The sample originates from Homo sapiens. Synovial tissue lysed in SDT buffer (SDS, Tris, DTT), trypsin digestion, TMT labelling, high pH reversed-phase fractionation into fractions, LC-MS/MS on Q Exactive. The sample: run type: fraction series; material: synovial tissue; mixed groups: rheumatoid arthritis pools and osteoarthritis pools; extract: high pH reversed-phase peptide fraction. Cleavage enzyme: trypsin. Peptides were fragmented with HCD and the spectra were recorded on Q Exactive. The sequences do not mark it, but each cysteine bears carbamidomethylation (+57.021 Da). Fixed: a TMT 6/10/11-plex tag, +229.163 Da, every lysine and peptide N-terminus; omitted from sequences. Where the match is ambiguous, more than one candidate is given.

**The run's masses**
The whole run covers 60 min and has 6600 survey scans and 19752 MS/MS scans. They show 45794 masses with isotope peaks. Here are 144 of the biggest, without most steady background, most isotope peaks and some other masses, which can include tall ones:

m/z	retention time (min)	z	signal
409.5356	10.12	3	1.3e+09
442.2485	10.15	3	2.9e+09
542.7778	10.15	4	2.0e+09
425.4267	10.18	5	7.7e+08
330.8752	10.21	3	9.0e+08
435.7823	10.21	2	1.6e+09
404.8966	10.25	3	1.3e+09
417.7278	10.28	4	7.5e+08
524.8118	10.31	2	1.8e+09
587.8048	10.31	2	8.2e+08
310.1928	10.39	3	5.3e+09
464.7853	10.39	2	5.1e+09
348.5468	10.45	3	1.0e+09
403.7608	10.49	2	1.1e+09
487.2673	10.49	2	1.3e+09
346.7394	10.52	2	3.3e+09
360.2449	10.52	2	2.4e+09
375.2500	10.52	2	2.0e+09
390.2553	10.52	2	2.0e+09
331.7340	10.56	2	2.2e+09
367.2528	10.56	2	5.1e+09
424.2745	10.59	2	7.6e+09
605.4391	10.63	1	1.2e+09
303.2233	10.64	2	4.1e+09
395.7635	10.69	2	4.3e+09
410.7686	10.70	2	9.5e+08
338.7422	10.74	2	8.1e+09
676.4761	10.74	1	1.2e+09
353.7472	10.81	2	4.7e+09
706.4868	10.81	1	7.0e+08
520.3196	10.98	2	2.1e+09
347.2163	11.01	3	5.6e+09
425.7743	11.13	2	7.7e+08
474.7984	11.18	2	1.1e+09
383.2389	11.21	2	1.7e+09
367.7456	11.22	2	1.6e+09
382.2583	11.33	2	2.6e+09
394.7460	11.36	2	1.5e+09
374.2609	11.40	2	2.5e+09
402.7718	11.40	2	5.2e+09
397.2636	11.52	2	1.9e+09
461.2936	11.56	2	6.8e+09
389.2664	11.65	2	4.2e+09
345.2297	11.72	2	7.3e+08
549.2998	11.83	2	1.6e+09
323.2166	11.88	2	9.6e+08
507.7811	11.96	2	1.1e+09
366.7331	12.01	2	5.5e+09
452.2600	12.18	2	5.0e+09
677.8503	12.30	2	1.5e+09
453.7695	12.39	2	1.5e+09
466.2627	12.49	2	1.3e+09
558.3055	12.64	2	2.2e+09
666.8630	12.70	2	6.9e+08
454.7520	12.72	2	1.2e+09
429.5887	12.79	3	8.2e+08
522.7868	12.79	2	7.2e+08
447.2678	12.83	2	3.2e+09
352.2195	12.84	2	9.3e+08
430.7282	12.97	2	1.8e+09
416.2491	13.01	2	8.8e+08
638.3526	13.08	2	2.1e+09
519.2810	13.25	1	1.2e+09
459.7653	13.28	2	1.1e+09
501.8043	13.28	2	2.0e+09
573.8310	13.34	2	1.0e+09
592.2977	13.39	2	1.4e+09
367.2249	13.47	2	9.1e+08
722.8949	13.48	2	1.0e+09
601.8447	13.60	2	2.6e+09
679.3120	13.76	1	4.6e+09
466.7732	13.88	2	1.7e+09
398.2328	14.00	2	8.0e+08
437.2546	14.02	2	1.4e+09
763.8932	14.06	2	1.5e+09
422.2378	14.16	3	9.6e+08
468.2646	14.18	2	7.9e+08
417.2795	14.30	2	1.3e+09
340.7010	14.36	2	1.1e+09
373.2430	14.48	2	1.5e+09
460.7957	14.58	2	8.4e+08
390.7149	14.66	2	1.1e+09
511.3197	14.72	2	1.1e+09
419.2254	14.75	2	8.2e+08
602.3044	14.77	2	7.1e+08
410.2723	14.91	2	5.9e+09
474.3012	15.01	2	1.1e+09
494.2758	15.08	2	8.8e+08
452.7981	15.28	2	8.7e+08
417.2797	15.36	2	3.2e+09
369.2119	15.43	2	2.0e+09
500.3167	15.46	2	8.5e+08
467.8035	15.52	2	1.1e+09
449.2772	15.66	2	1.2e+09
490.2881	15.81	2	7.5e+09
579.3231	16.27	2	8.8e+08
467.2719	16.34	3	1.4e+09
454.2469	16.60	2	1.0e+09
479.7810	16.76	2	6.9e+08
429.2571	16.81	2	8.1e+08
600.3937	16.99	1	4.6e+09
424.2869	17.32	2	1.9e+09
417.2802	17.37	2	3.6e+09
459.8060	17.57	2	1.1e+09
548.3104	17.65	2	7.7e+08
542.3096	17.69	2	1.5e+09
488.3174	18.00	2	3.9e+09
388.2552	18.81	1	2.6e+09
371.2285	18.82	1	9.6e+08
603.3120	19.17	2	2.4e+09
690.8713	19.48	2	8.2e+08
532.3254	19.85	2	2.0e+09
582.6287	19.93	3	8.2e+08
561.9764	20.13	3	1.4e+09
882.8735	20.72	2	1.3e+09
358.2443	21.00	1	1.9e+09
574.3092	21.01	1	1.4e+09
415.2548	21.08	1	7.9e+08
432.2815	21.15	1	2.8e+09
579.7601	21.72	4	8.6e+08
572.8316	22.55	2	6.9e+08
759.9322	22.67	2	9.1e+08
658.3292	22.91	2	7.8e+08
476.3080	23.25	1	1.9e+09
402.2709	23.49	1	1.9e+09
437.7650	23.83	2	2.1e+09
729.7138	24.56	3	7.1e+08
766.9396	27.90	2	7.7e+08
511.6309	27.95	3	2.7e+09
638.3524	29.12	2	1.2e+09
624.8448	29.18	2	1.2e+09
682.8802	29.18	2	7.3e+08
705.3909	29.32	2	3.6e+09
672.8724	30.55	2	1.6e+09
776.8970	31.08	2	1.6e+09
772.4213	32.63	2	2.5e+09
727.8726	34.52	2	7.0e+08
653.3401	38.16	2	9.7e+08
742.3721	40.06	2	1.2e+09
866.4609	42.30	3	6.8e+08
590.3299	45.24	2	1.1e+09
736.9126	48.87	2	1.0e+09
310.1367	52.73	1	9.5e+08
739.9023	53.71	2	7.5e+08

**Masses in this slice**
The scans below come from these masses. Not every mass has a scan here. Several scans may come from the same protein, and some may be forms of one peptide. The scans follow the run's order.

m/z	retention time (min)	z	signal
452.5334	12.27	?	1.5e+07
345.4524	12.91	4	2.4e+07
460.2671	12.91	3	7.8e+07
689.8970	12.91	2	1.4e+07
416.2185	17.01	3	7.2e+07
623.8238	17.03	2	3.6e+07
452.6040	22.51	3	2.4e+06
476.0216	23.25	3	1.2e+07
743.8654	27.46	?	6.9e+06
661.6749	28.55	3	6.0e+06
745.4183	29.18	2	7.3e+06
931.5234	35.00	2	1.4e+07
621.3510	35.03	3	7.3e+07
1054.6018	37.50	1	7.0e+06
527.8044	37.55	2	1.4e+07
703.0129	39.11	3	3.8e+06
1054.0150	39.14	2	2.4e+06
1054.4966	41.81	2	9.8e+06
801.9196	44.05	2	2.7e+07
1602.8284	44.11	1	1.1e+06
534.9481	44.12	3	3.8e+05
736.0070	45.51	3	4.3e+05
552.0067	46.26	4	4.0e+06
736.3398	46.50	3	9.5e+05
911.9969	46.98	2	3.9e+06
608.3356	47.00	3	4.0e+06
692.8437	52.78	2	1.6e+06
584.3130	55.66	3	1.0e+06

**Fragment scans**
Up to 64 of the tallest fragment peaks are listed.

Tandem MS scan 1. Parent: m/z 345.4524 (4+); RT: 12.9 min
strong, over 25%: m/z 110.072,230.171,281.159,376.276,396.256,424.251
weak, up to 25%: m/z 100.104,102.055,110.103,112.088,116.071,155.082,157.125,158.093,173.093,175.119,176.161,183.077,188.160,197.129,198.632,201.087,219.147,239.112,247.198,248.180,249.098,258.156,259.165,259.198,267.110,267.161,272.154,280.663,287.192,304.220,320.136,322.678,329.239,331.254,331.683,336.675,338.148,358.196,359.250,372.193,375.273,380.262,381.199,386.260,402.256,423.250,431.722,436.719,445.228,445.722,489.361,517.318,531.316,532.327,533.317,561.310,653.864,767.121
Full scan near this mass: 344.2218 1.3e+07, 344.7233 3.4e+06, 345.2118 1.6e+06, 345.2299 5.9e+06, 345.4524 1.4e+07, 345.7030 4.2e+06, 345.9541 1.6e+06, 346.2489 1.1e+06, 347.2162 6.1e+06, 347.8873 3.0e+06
Peak assignments: 376.276: y1; 489.361: y2; 287.192: b1; 424.251: b2; 561.310: b3; 281.159: b3^2+; 381.199: b5^2+; 445.722: b6^2+; 359.250: y1-NH3; 272.154: b3-H2O^2+; 336.675: b4-H2O^2+; 372.193: b5-H2O^2+; 436.719: b6-H2O^2+; 259.198: a1; 396.256: a2; 533.317: a3; 173.093: int. EA-CO; 183.077: int. EA-H2O; 201.087: int. EA; 239.112: int. HE-CO; 249.098: int. HE-H2O; 267.110: int. HE; 320.136: int. HEA-H2O; 338.148: int. HEA; 102.055: immonium E; 110.072: immonium H; 230.171: whole tag
Proposed peptides:
1) GHHEAEIK, probability 0.55
2) GHHEAELK, probability 0.40
Leucine and isoleucine cannot be told apart here.

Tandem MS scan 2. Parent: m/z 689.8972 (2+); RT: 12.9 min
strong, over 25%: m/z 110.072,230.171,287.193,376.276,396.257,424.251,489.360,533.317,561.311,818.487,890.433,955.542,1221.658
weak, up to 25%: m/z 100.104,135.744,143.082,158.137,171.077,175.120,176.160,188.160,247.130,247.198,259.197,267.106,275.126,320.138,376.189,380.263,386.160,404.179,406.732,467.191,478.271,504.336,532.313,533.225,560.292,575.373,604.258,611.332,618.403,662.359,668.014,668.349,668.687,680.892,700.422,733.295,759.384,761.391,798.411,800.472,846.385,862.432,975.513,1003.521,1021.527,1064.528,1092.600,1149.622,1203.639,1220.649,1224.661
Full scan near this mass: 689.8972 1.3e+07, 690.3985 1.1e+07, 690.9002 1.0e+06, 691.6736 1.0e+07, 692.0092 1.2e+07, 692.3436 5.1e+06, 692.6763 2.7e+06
Peak assignments: 376.276: y1; 489.360: y2; 618.403: y3; 818.487: y5; 955.542: y6; 478.271: y6^2+; 1092.600: y7; 287.193: b1; 424.251: b2; 561.311: b3; 761.391: b5; 890.433: b6; 1003.521: b7; 800.472: y5-H2O; 259.197: a1; 396.257: a2; 533.317: a3; 862.432: a6; 680.892: p-H2O^2+; 247.130: int. HH-CO; 275.126: int. HH; 467.191: int. HEAE; 110.072: immonium H; 230.171: whole tag
Proposed peptides:
1) GHHEAEIK, probability 0.55
2) GHHEAELK, probability 0.40
Leucine and isoleucine cannot be told apart here.

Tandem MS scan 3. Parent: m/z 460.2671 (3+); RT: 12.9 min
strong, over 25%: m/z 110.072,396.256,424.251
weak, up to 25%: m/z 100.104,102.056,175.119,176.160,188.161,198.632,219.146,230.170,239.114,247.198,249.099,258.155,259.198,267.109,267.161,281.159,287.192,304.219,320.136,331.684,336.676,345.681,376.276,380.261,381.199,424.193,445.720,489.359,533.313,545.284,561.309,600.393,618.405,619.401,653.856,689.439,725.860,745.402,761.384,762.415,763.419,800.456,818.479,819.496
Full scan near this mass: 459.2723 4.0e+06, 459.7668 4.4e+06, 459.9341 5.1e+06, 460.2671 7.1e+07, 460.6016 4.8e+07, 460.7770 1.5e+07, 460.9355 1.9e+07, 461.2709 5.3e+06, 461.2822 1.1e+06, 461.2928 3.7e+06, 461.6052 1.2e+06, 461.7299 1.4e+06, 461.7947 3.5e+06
Peak assignments: 376.276: y1; 489.359: y2; 618.405: y3; 689.439: y4; 818.479: y5; 287.192: b1; 424.251: b2; 561.309: b3; 281.159: b3^2+; 345.681: b4^2+; 761.384: b5; 381.199: b5^2+; 445.720: b6^2+; 600.393: y3-H2O; 336.676: b4-H2O^2+; 259.198: a1; 396.256: a2; 533.313: a3; 239.114: int. HE-CO; 249.099: int. HE-H2O; 267.109: int. HE; 102.056: immonium E; 110.072: immonium H; 230.170: whole tag
Proposed peptides:
1) GHHEAEIK, probability 0.55
2) GHHEAELK, probability 0.40
Leucine and isoleucine cannot be told apart here.

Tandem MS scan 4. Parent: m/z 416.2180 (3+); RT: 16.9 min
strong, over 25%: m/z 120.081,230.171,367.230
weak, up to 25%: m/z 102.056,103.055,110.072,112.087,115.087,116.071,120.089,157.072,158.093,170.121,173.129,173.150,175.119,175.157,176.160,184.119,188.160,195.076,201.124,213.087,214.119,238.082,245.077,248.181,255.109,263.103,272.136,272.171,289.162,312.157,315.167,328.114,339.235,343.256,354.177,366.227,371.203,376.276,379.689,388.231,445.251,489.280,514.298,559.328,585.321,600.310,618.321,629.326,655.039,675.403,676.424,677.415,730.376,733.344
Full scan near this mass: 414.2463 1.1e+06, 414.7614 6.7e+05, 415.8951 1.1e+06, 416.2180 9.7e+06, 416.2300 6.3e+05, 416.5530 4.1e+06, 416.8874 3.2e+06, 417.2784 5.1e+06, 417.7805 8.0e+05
Peak assignments: 175.119: y1; 289.162: y2; 388.231: y3; 489.280: y4; 618.321: y5; 733.344: y6; 367.230: b1; 184.119: b1^2+; 514.298: b2; 629.326: b3; 315.167: b3^2+; 379.689: b4^2+; 158.093: y1-NH3; 272.136: y2-NH3; 371.203: y3-NH3; 600.310: y5-H2O; 339.235: a1; 173.129: int. TV-CO; 201.124: int. TV; 214.119: int. VN; 245.077: int. DE; 263.103: int. FD; 102.056: immonium E; 110.072: immonium H; 112.087: immonium R-NH3; 120.081: immonium F; 230.171: whole tag
Proposed peptides:
1) HFDETVNR, probability 0.99

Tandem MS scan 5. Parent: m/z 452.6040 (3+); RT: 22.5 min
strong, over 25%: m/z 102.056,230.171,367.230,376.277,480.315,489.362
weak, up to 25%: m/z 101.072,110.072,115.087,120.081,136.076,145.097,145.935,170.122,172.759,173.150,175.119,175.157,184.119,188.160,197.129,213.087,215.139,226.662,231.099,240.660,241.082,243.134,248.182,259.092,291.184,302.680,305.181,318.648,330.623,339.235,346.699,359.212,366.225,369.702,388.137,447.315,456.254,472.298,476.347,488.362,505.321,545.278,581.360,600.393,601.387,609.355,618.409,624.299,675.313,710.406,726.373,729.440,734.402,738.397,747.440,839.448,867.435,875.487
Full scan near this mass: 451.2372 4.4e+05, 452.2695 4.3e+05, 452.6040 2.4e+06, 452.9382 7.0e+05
Peak assignments: 376.277: y1; 489.362: y2; 618.409: y3; 747.440: y4; 367.230: b1; 184.119: b1^2+; 480.315: b2; 240.660: b2^2+; 609.355: b3; 305.181: b3^2+; 738.397: b4; 369.702: b4^2+; 867.435: b5; 600.393: y3-H2O; 729.440: y4-H2O; 339.235: a1; 581.360: a3; 710.406: a4; 839.448: a5; 215.139: int. LE-CO; 231.099: int. EE-CO; 241.082: int. EE-H2O; 243.134: int. LE; 259.092: int. EE; 388.137: int. EEE; 102.056: immonium E; 110.072: immonium H; 230.171: whole tag
Proposed peptides:
1) HLEEEIK, probability 0.50
2) HLEEELK, probability 0.50
Leucine and isoleucine cannot be told apart here.

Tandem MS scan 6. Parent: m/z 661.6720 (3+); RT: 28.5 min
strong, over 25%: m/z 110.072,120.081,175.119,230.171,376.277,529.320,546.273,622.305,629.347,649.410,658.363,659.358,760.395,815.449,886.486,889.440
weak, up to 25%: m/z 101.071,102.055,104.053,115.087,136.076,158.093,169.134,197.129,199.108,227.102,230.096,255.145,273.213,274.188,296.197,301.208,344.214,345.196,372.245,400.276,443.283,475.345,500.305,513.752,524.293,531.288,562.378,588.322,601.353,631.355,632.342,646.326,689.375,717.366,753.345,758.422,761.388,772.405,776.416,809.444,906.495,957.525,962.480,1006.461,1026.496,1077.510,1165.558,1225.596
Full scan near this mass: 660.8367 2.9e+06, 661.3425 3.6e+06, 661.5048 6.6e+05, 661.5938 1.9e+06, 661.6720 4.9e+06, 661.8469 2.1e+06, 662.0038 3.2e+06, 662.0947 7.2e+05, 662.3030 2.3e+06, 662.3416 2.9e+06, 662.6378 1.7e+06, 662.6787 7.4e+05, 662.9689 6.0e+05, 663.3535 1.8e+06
Peak assignments: 376.277: y1; 475.345: y2; 562.378: y3; 649.410: y4; 809.444: y5; 906.495: y6; 301.208: b1; 372.245: b2; 443.283: b3; 500.305: b4; 629.347: b5; 776.416: b6; 962.480: b8; 1077.510: b9; 273.213: a1; 601.353: a5; 102.055: immonium E; 120.081: immonium F; 230.171: whole tag
Proposed peptides:
1) AAAGEFADDPCSSVK, probability 0.99

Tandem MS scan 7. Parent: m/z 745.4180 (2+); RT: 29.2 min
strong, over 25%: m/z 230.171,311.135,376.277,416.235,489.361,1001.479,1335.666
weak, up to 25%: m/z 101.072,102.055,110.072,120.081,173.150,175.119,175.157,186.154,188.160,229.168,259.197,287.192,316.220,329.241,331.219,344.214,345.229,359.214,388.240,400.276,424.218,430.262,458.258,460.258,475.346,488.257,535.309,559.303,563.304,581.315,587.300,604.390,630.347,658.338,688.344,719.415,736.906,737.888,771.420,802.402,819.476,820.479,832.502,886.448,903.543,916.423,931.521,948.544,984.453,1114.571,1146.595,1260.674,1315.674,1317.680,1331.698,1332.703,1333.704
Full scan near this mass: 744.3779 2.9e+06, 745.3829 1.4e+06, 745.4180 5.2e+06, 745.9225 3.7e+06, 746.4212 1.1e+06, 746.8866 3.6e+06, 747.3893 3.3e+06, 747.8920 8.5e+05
Peak assignments: 376.277: y1; 489.361: y2; 604.390: y3; 719.415: y4; 832.502: y5; 903.543: y6; 344.214: b1; 458.258: b2; 587.300: b3; 658.338: b4; 771.420: b5; 886.448: b6; 1001.479: b7; 1114.571: b8; 984.453: b7-NH3; 316.220: a1; 430.262: a2; 559.303: a3; 630.347: a4; 736.906: p-NH3^2+; 102.055: immonium E; 230.171: whole tag
Proposed peptides:
1) NNEALDDLK, probability 0.99

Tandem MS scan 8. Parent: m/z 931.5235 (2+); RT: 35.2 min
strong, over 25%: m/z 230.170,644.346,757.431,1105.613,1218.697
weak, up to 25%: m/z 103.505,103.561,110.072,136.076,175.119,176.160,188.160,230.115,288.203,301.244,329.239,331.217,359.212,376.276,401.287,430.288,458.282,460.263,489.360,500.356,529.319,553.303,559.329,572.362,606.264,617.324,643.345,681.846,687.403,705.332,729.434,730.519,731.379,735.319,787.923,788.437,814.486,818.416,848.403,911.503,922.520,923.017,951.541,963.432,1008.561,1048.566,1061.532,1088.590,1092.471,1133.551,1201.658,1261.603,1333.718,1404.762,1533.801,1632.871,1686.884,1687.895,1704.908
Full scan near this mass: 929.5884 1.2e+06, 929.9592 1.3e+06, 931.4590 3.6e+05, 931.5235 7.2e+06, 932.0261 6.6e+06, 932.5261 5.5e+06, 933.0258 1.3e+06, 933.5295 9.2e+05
Peak assignments: 175.119: y1; 288.203: y2; 401.287: y3; 500.356: y4; 814.486: y7; 951.541: y8; 1008.561: y9; 1105.613: y10; 1218.697: y11; 1333.718: y12; 1404.762: y13; 1533.801: y14; 329.239: b1; 458.282: b2; 529.319: b3; 644.346: b4; 757.431: b5; 911.503: b7; 1048.566: b8; 617.324: b10^2+; 681.846: b11^2+; 731.379: b12^2+; 787.923: b13^2+; 1088.590: y10-NH3; 301.244: a1; 430.288: a2; 729.434: a5; 922.520: p-H2O^2+; 606.264: int. PGHGQE; 110.072: immonium H; 230.170: whole tag; 923.017: p-H2O^2+ isotope
Proposed peptides:
1) VEADIPGHGQEVLIR, probability 0.99

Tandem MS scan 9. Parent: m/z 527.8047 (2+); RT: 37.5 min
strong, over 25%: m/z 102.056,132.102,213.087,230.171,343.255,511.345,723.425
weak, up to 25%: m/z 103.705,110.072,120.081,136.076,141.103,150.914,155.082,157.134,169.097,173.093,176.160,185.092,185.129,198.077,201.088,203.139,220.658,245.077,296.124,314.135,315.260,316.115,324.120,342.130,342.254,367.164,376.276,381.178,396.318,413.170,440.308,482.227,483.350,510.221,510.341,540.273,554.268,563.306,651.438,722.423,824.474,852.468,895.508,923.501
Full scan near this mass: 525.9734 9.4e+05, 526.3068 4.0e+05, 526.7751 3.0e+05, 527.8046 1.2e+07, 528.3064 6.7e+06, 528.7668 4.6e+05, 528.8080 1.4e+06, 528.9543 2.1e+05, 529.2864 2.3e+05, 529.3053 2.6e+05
Peak assignments: 132.102: y1; 203.139: y2; 343.255: b1; 440.308: b2; 511.345: b3; 723.425: b5; 852.468: b6; 923.501: b7; 185.129: y2-H2O; 315.260: a1; 483.350: a3; 824.474: a6; 895.508: a7; 141.103: int. PA-CO; 169.097: int. PA; 173.093: int. EA-CO; 185.092: int. PD-CO; 201.088: int. EA; 213.087: int. PD; 245.077: int. DE; 316.115: int. DEA; 324.120: int. PDE-H2O; 342.130: int. PDE; 381.178: int. PAPD; 413.170: int. APDE; 510.221: int. PAPDE; 102.056: immonium E; 230.171: whole tag
Proposed peptides:
1) LPAPDEAI, probability 0.99

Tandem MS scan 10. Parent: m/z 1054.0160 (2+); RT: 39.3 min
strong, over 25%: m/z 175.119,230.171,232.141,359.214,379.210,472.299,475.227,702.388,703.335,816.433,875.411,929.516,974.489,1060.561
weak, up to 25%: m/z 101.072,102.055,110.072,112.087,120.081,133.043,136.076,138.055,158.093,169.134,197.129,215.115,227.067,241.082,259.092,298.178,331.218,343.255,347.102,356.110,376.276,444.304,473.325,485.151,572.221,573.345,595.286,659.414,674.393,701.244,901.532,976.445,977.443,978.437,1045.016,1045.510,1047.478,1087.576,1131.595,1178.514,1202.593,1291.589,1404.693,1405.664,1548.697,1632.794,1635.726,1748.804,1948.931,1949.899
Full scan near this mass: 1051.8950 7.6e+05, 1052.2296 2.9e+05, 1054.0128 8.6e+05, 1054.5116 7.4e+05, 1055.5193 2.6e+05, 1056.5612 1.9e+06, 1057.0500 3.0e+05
Peak assignments: 175.119: y1; 232.141: y2; 475.227: y4; 703.335: y6; 976.445: y9; 1047.478: y10; 1178.514: y11; 1291.589: y12; 1635.726: y15; 1748.804: y16; 359.214: b1; 472.299: b2; 573.345: b3; 702.388: b4; 816.433: b5; 929.516: b6; 1060.561: b7; 1131.595: b8; 1404.693: b11; 1632.794: b13; 158.093: y1-NH3; 215.115: y2-NH3; 331.218: a1; 444.304: a2; 674.393: a4; 1045.016: p-H2O^2+; 1045.510: p-NH3^2+; 101.072: immonium Q; 102.055: immonium E; 112.087: immonium R-NH3; 230.171: whole tag
Proposed peptides:
1) EITENLMATGDLDQDGR, probability 0.99

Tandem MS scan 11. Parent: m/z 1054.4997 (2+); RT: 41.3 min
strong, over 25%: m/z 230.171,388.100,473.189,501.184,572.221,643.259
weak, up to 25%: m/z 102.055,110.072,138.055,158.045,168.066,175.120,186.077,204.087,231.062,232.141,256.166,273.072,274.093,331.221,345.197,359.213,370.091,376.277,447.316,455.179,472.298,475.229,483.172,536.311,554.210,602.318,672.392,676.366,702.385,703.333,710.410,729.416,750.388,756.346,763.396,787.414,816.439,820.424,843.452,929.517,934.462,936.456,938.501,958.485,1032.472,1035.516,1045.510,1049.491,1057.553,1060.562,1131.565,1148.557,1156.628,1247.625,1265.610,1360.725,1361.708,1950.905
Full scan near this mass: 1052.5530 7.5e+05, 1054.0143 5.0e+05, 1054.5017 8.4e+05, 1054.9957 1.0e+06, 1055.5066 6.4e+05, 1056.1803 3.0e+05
Peak assignments: 175.120: y1; 232.141: y2; 475.229: y4; 703.333: y6; 359.213: b1; 472.298: b2; 702.385: b4; 816.439: b5; 929.517: b6; 1060.562: b7; 331.221: a1; 1045.510: p-NH3^2+; 102.055: immonium E; 230.171: whole tag
Proposed peptides:
1) EITENLMATGDLDQDGR selected as M+1, probability 0.35

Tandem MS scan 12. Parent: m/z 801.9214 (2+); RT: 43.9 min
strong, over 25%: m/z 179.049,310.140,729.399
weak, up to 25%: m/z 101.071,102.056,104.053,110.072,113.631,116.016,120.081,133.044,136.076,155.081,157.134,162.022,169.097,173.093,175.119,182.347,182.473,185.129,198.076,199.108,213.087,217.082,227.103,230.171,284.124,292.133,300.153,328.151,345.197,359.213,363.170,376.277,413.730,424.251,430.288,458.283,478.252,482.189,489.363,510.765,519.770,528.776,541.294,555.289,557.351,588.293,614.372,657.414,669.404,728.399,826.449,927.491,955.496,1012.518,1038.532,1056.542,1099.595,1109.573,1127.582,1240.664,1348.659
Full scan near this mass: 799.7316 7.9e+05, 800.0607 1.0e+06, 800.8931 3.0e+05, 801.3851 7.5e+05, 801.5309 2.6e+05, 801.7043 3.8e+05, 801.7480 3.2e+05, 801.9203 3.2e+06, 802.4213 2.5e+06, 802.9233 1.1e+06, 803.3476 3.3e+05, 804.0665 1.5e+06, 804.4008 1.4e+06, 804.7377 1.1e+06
Peak assignments: 179.049: y1; 292.133: y2; 363.170: y3; 345.197: b1; 458.283: b2; 557.351: b3; 614.372: b4; 729.399: b5; 826.449: b6; 955.496: b7; 1056.542: b8; 1127.582: b9; 1240.664: b10; 1038.532: b8-H2O; 1109.573: b9-H2O; 430.288: a2; 155.081: int. TA-H2O; 157.134: int. AL-CO; 173.093: int. TA; 185.129: int. AL; 199.108: int. PE-CO; 213.087: int. DP; 227.103: int. PE; 310.140: int. PET-H2O; 328.151: int. PET; 102.056: immonium E; 133.044: immonium C(cam); 230.171: whole tag
Proposed peptides:
1) DIVGDPETALALC, probability 0.99

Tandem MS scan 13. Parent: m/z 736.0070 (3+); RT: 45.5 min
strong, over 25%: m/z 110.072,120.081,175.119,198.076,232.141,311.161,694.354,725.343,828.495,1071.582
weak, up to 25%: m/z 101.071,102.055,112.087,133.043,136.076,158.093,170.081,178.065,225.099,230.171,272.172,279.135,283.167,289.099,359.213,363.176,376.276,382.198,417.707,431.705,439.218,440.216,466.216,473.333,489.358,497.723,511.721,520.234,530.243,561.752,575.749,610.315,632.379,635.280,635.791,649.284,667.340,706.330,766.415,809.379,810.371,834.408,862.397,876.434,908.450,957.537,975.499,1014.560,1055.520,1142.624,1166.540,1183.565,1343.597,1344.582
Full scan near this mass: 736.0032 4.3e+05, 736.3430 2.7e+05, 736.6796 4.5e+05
Peak assignments: 175.119: y1; 232.141: y2; 694.354: y6; 809.379: y7; 908.450: y8; 1055.520: y9; 1343.597: y11; 610.315: b4; 725.343: b5; 363.176: b5^2+; 862.397: b6; 431.705: b6^2+; 511.721: b7^2+; 575.749: b8^2+; 649.284: b9^2+; 158.093: y1-NH3; 1166.540: y10-NH3; 834.408: a6; 289.099: int. CQ; 101.071: immonium Q; 102.055: immonium E; 110.072: immonium H; 112.087: immonium R-NH3; 120.081: immonium F; 133.043: immonium C(cam); 230.171: whole tag
Proposed peptides:
1) GHGEDHCQFVDSFLDGR selected as M+1, probability 0.99

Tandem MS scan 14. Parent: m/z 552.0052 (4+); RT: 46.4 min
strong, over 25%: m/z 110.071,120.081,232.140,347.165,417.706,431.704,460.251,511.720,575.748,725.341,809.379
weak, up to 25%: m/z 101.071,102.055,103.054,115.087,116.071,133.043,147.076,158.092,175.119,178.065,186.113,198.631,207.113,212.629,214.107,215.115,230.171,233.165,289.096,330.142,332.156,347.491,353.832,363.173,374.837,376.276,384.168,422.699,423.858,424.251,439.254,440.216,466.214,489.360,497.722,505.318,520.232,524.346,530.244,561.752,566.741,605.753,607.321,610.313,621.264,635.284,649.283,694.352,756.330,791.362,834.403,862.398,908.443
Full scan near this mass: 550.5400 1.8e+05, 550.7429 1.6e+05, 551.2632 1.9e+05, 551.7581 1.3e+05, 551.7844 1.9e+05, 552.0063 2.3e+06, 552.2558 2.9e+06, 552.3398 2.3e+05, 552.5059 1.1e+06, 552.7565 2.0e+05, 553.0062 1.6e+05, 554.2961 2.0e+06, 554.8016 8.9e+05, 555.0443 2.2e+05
Peak assignments: 175.119: y1; 232.140: y2; 347.165: y3; 460.251: y4; 607.321: y5; 694.352: y6; 809.379: y7; 908.443: y8; 424.251: b2; 212.629: b2^2+; 610.313: b4; 725.341: b5; 363.173: b5^2+; 862.398: b6; 431.704: b6^2+; 511.720: b7^2+; 575.748: b8^2+; 384.168: b8^3+; 649.283: b9^2+; 466.214: b10^3+; 756.330: b11^2+; 158.092: y1-NH3; 215.115: y2-NH3; 330.142: y3-NH3; 791.362: y7-H2O; 422.699: b6-H2O^2+; 566.741: b8-H2O^2+; 834.403: a6; 289.096: int. CQ; 101.071: immonium Q; 102.055: immonium E; 110.071: immonium H; 120.081: immonium F; 133.043: immonium C(cam); 230.171: whole tag
Proposed peptides:
1) GHGEDHCQFVDSFLDGR, probability 0.99

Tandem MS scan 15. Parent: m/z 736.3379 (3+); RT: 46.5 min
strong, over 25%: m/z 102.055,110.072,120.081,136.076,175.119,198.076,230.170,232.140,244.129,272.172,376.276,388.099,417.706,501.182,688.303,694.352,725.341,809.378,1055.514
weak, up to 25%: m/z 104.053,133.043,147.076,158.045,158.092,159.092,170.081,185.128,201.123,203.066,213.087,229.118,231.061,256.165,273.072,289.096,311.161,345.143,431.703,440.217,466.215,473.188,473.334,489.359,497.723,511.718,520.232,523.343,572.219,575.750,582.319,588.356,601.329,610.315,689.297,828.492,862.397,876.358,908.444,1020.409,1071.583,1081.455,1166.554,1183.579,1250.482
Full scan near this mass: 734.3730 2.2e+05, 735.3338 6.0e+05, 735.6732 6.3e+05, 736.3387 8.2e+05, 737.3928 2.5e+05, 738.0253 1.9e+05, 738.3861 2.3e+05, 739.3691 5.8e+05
Peak assignments: 175.119: y1; 232.140: y2; 694.352: y6; 809.378: y7; 908.444: y8; 1055.514: y9; 1183.579: y10; 610.315: b4; 725.341: b5; 862.397: b6; 431.703: b6^2+; 511.718: b7^2+; 575.750: b8^2+; 158.092: y1-NH3; 1166.554: y10-NH3; 582.319: a4; 102.055: immonium E; 110.072: immonium H; 120.081: immonium F; 133.043: immonium C(cam); 230.170: whole tag
Proposed peptides:
1) GHGEDHCQFVDSFLDGR selected as M+2, probability 0.99

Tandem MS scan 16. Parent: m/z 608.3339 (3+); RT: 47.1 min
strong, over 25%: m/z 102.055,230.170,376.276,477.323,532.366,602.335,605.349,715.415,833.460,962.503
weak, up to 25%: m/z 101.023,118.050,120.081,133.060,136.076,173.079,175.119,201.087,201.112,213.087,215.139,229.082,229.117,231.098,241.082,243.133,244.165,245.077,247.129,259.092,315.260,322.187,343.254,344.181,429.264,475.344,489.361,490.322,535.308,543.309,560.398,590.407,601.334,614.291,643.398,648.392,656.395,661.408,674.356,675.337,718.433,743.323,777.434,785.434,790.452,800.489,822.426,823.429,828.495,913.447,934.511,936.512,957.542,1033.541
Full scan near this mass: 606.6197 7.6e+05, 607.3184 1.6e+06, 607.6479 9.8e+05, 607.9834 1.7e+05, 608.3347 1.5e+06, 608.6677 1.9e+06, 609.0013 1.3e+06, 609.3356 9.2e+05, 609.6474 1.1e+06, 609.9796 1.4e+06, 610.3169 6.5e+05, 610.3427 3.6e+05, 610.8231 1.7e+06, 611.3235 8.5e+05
Peak assignments: 376.276: y1; 475.344: y2; 532.366: y3; 661.408: y4; 790.452: y5; 343.254: b1; 490.322: b2; 605.349: b3; 718.433: b4; 833.460: b5; 962.503: b6; 1033.541: b7; 643.398: y4-H2O; 315.260: a1; 934.511: a6; 602.335: p-H2O^3+; 201.087: int. EA; 229.117: int. DI; 231.098: int. EE-CO; 241.082: int. EE-H2O; 245.077: int. DE; 259.092: int. EE; 102.055: immonium E; 120.081: immonium F; 230.170: whole tag
Proposed peptides:
1) IFDIDEAEEGVK, probability 0.99

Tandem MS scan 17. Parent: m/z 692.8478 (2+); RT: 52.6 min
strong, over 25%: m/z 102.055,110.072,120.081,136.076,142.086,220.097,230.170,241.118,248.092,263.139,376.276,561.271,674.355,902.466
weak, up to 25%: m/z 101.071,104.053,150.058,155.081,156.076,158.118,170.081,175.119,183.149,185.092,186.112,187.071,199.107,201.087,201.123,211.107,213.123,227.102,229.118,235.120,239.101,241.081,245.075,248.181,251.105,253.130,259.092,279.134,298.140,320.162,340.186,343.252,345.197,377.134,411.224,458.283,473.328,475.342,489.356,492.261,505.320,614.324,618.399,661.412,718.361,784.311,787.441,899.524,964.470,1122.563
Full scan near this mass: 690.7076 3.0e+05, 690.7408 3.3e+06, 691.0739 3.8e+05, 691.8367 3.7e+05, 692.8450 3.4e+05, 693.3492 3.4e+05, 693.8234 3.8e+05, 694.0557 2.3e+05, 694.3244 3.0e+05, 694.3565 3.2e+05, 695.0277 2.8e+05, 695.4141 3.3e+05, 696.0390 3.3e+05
Peak assignments: 263.139: y2; 320.162: y3; 561.271: b3; 674.355: b4; 787.441: b5; 902.466: b6; 102.055: immonium E; 120.081: immonium F; 136.076: immonium Y; 230.170: whole tag
Proposed peptides:
1) SEDLLDYGPF, probability 0.99

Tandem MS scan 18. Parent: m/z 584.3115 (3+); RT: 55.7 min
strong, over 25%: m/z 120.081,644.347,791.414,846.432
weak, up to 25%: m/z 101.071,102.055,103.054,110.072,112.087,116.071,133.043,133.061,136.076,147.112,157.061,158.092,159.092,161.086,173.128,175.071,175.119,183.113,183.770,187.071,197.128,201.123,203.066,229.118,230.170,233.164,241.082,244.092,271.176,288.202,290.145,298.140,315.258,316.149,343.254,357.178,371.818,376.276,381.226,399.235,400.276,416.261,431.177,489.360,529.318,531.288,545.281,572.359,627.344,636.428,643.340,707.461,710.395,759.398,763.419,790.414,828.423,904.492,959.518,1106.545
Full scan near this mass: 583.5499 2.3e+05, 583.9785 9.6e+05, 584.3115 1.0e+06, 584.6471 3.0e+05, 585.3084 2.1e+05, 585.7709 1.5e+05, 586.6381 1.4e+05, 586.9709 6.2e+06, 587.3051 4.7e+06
Peak assignments: 175.119: y1; 288.202: y2; 416.261: y3; 531.288: y4; 759.398: y6; 846.432: y7; 959.518: y8; 343.254: b1; 400.276: b2; 529.318: b3; 644.347: b4; 791.414: b5; 904.492: b6; 158.092: y1-NH3; 271.176: y2-NH3; 399.235: y3-NH3; 627.344: y5-NH3; 828.423: y7-H2O; 545.281: y9-NH3^2+; 315.258: a1; 763.419: a5; 173.128: int. IS-CO; 175.071: int. SD-CO; 183.113: int. IS-H2O; 187.071: int. GE; 201.123: int. IS; 203.066: int. SD; 229.118: int. DL; 244.092: int. DQ; 298.140: int. ISD-H2O; 316.149: int. ISD; 357.178: int. LDQ; 431.177: int. SDLD; 101.071: immonium Q; 102.055: immonium E; 112.087: immonium R-NH3; 120.081: immonium F; 230.170: whole tag
Proposed peptides:
1) IGEDFISDLDQLR selected as M+1, probability 0.99

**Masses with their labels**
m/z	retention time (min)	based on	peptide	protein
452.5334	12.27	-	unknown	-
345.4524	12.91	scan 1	GHHEAEIK (I or L uncertain)	MB
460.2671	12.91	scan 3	GHHEAEIK (I or L uncertain)	MB
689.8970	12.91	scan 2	GHHEAEIK (I or L uncertain)	MB
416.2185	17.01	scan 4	HFDETVNR	RPN1
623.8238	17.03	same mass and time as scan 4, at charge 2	HFDETVNR	RPN1
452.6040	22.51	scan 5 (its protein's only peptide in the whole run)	HLEEEIK (I or L uncertain)	FCGR1A (or a close relative) (rests on one peptide)
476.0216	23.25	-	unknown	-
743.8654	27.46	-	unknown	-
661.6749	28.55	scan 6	AAAGEFADDPCSSVK	CTNNA1
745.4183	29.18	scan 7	NNEALDDLK	LNPK
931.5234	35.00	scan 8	VEADIPGHGQEVLIR	MB
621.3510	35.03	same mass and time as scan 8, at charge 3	VEADIPGHGQEVLIR	MB
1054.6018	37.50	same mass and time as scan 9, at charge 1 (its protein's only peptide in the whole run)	LPAPDEAI	PYGM (rests on one peptide)
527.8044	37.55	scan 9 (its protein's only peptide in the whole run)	LPAPDEAI	PYGM (rests on one peptide)
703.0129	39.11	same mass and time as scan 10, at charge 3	EITENLMATGDLDQDGR	LCP1
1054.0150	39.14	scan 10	EITENLMATGDLDQDGR	LCP1
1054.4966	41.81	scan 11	EITENLMATGDLDQDGR selected as M+1 (only a guess)	LCP1, if the peptide is right
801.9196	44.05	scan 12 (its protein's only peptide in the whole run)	DIVGDPETALALC	COL6A2 (rests on one peptide)
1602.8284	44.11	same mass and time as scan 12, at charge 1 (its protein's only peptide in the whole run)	DIVGDPETALALC	COL6A2 (rests on one peptide)
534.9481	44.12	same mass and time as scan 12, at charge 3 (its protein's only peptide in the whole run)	DIVGDPETALALC	COL6A2 (rests on one peptide)
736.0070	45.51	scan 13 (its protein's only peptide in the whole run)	GHGEDHCQFVDSFLDGR selected as M+1	ABI3BP (rests on one peptide)
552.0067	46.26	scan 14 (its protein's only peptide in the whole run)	GHGEDHCQFVDSFLDGR	ABI3BP (rests on one peptide)
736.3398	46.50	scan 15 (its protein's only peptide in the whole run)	GHGEDHCQFVDSFLDGR selected as M+2	ABI3BP (rests on one peptide)
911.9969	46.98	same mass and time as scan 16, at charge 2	IFDIDEAEEGVK	EIF2S2
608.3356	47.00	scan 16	IFDIDEAEEGVK	EIF2S2
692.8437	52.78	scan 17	SEDLLDYGPF	RPN1
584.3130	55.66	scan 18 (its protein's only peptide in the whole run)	IGEDFISDLDQLR selected as M+1	PYGM (rests on one peptide)

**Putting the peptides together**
- Scans 1, 2, 3 and 8: 2 peptides of Myoglobin (MB, P02144). These scans cover residues 18-32 and 81-88 of its 154 residues.
- Scans 4 and 17: 2 peptides of Dolichyl-diphosphooligosaccharide--protein glycosyltransferase subunit 1 (RPN1, P04843). These scans cover residues 194-203 and 495-502 of its 607 residues.
- Scans 9 and 18: 2 peptides of Glycogen phosphorylase, muscle form (PYGM, P11217). These scans cover residues 508-520 and 835-842 of its 842 residues.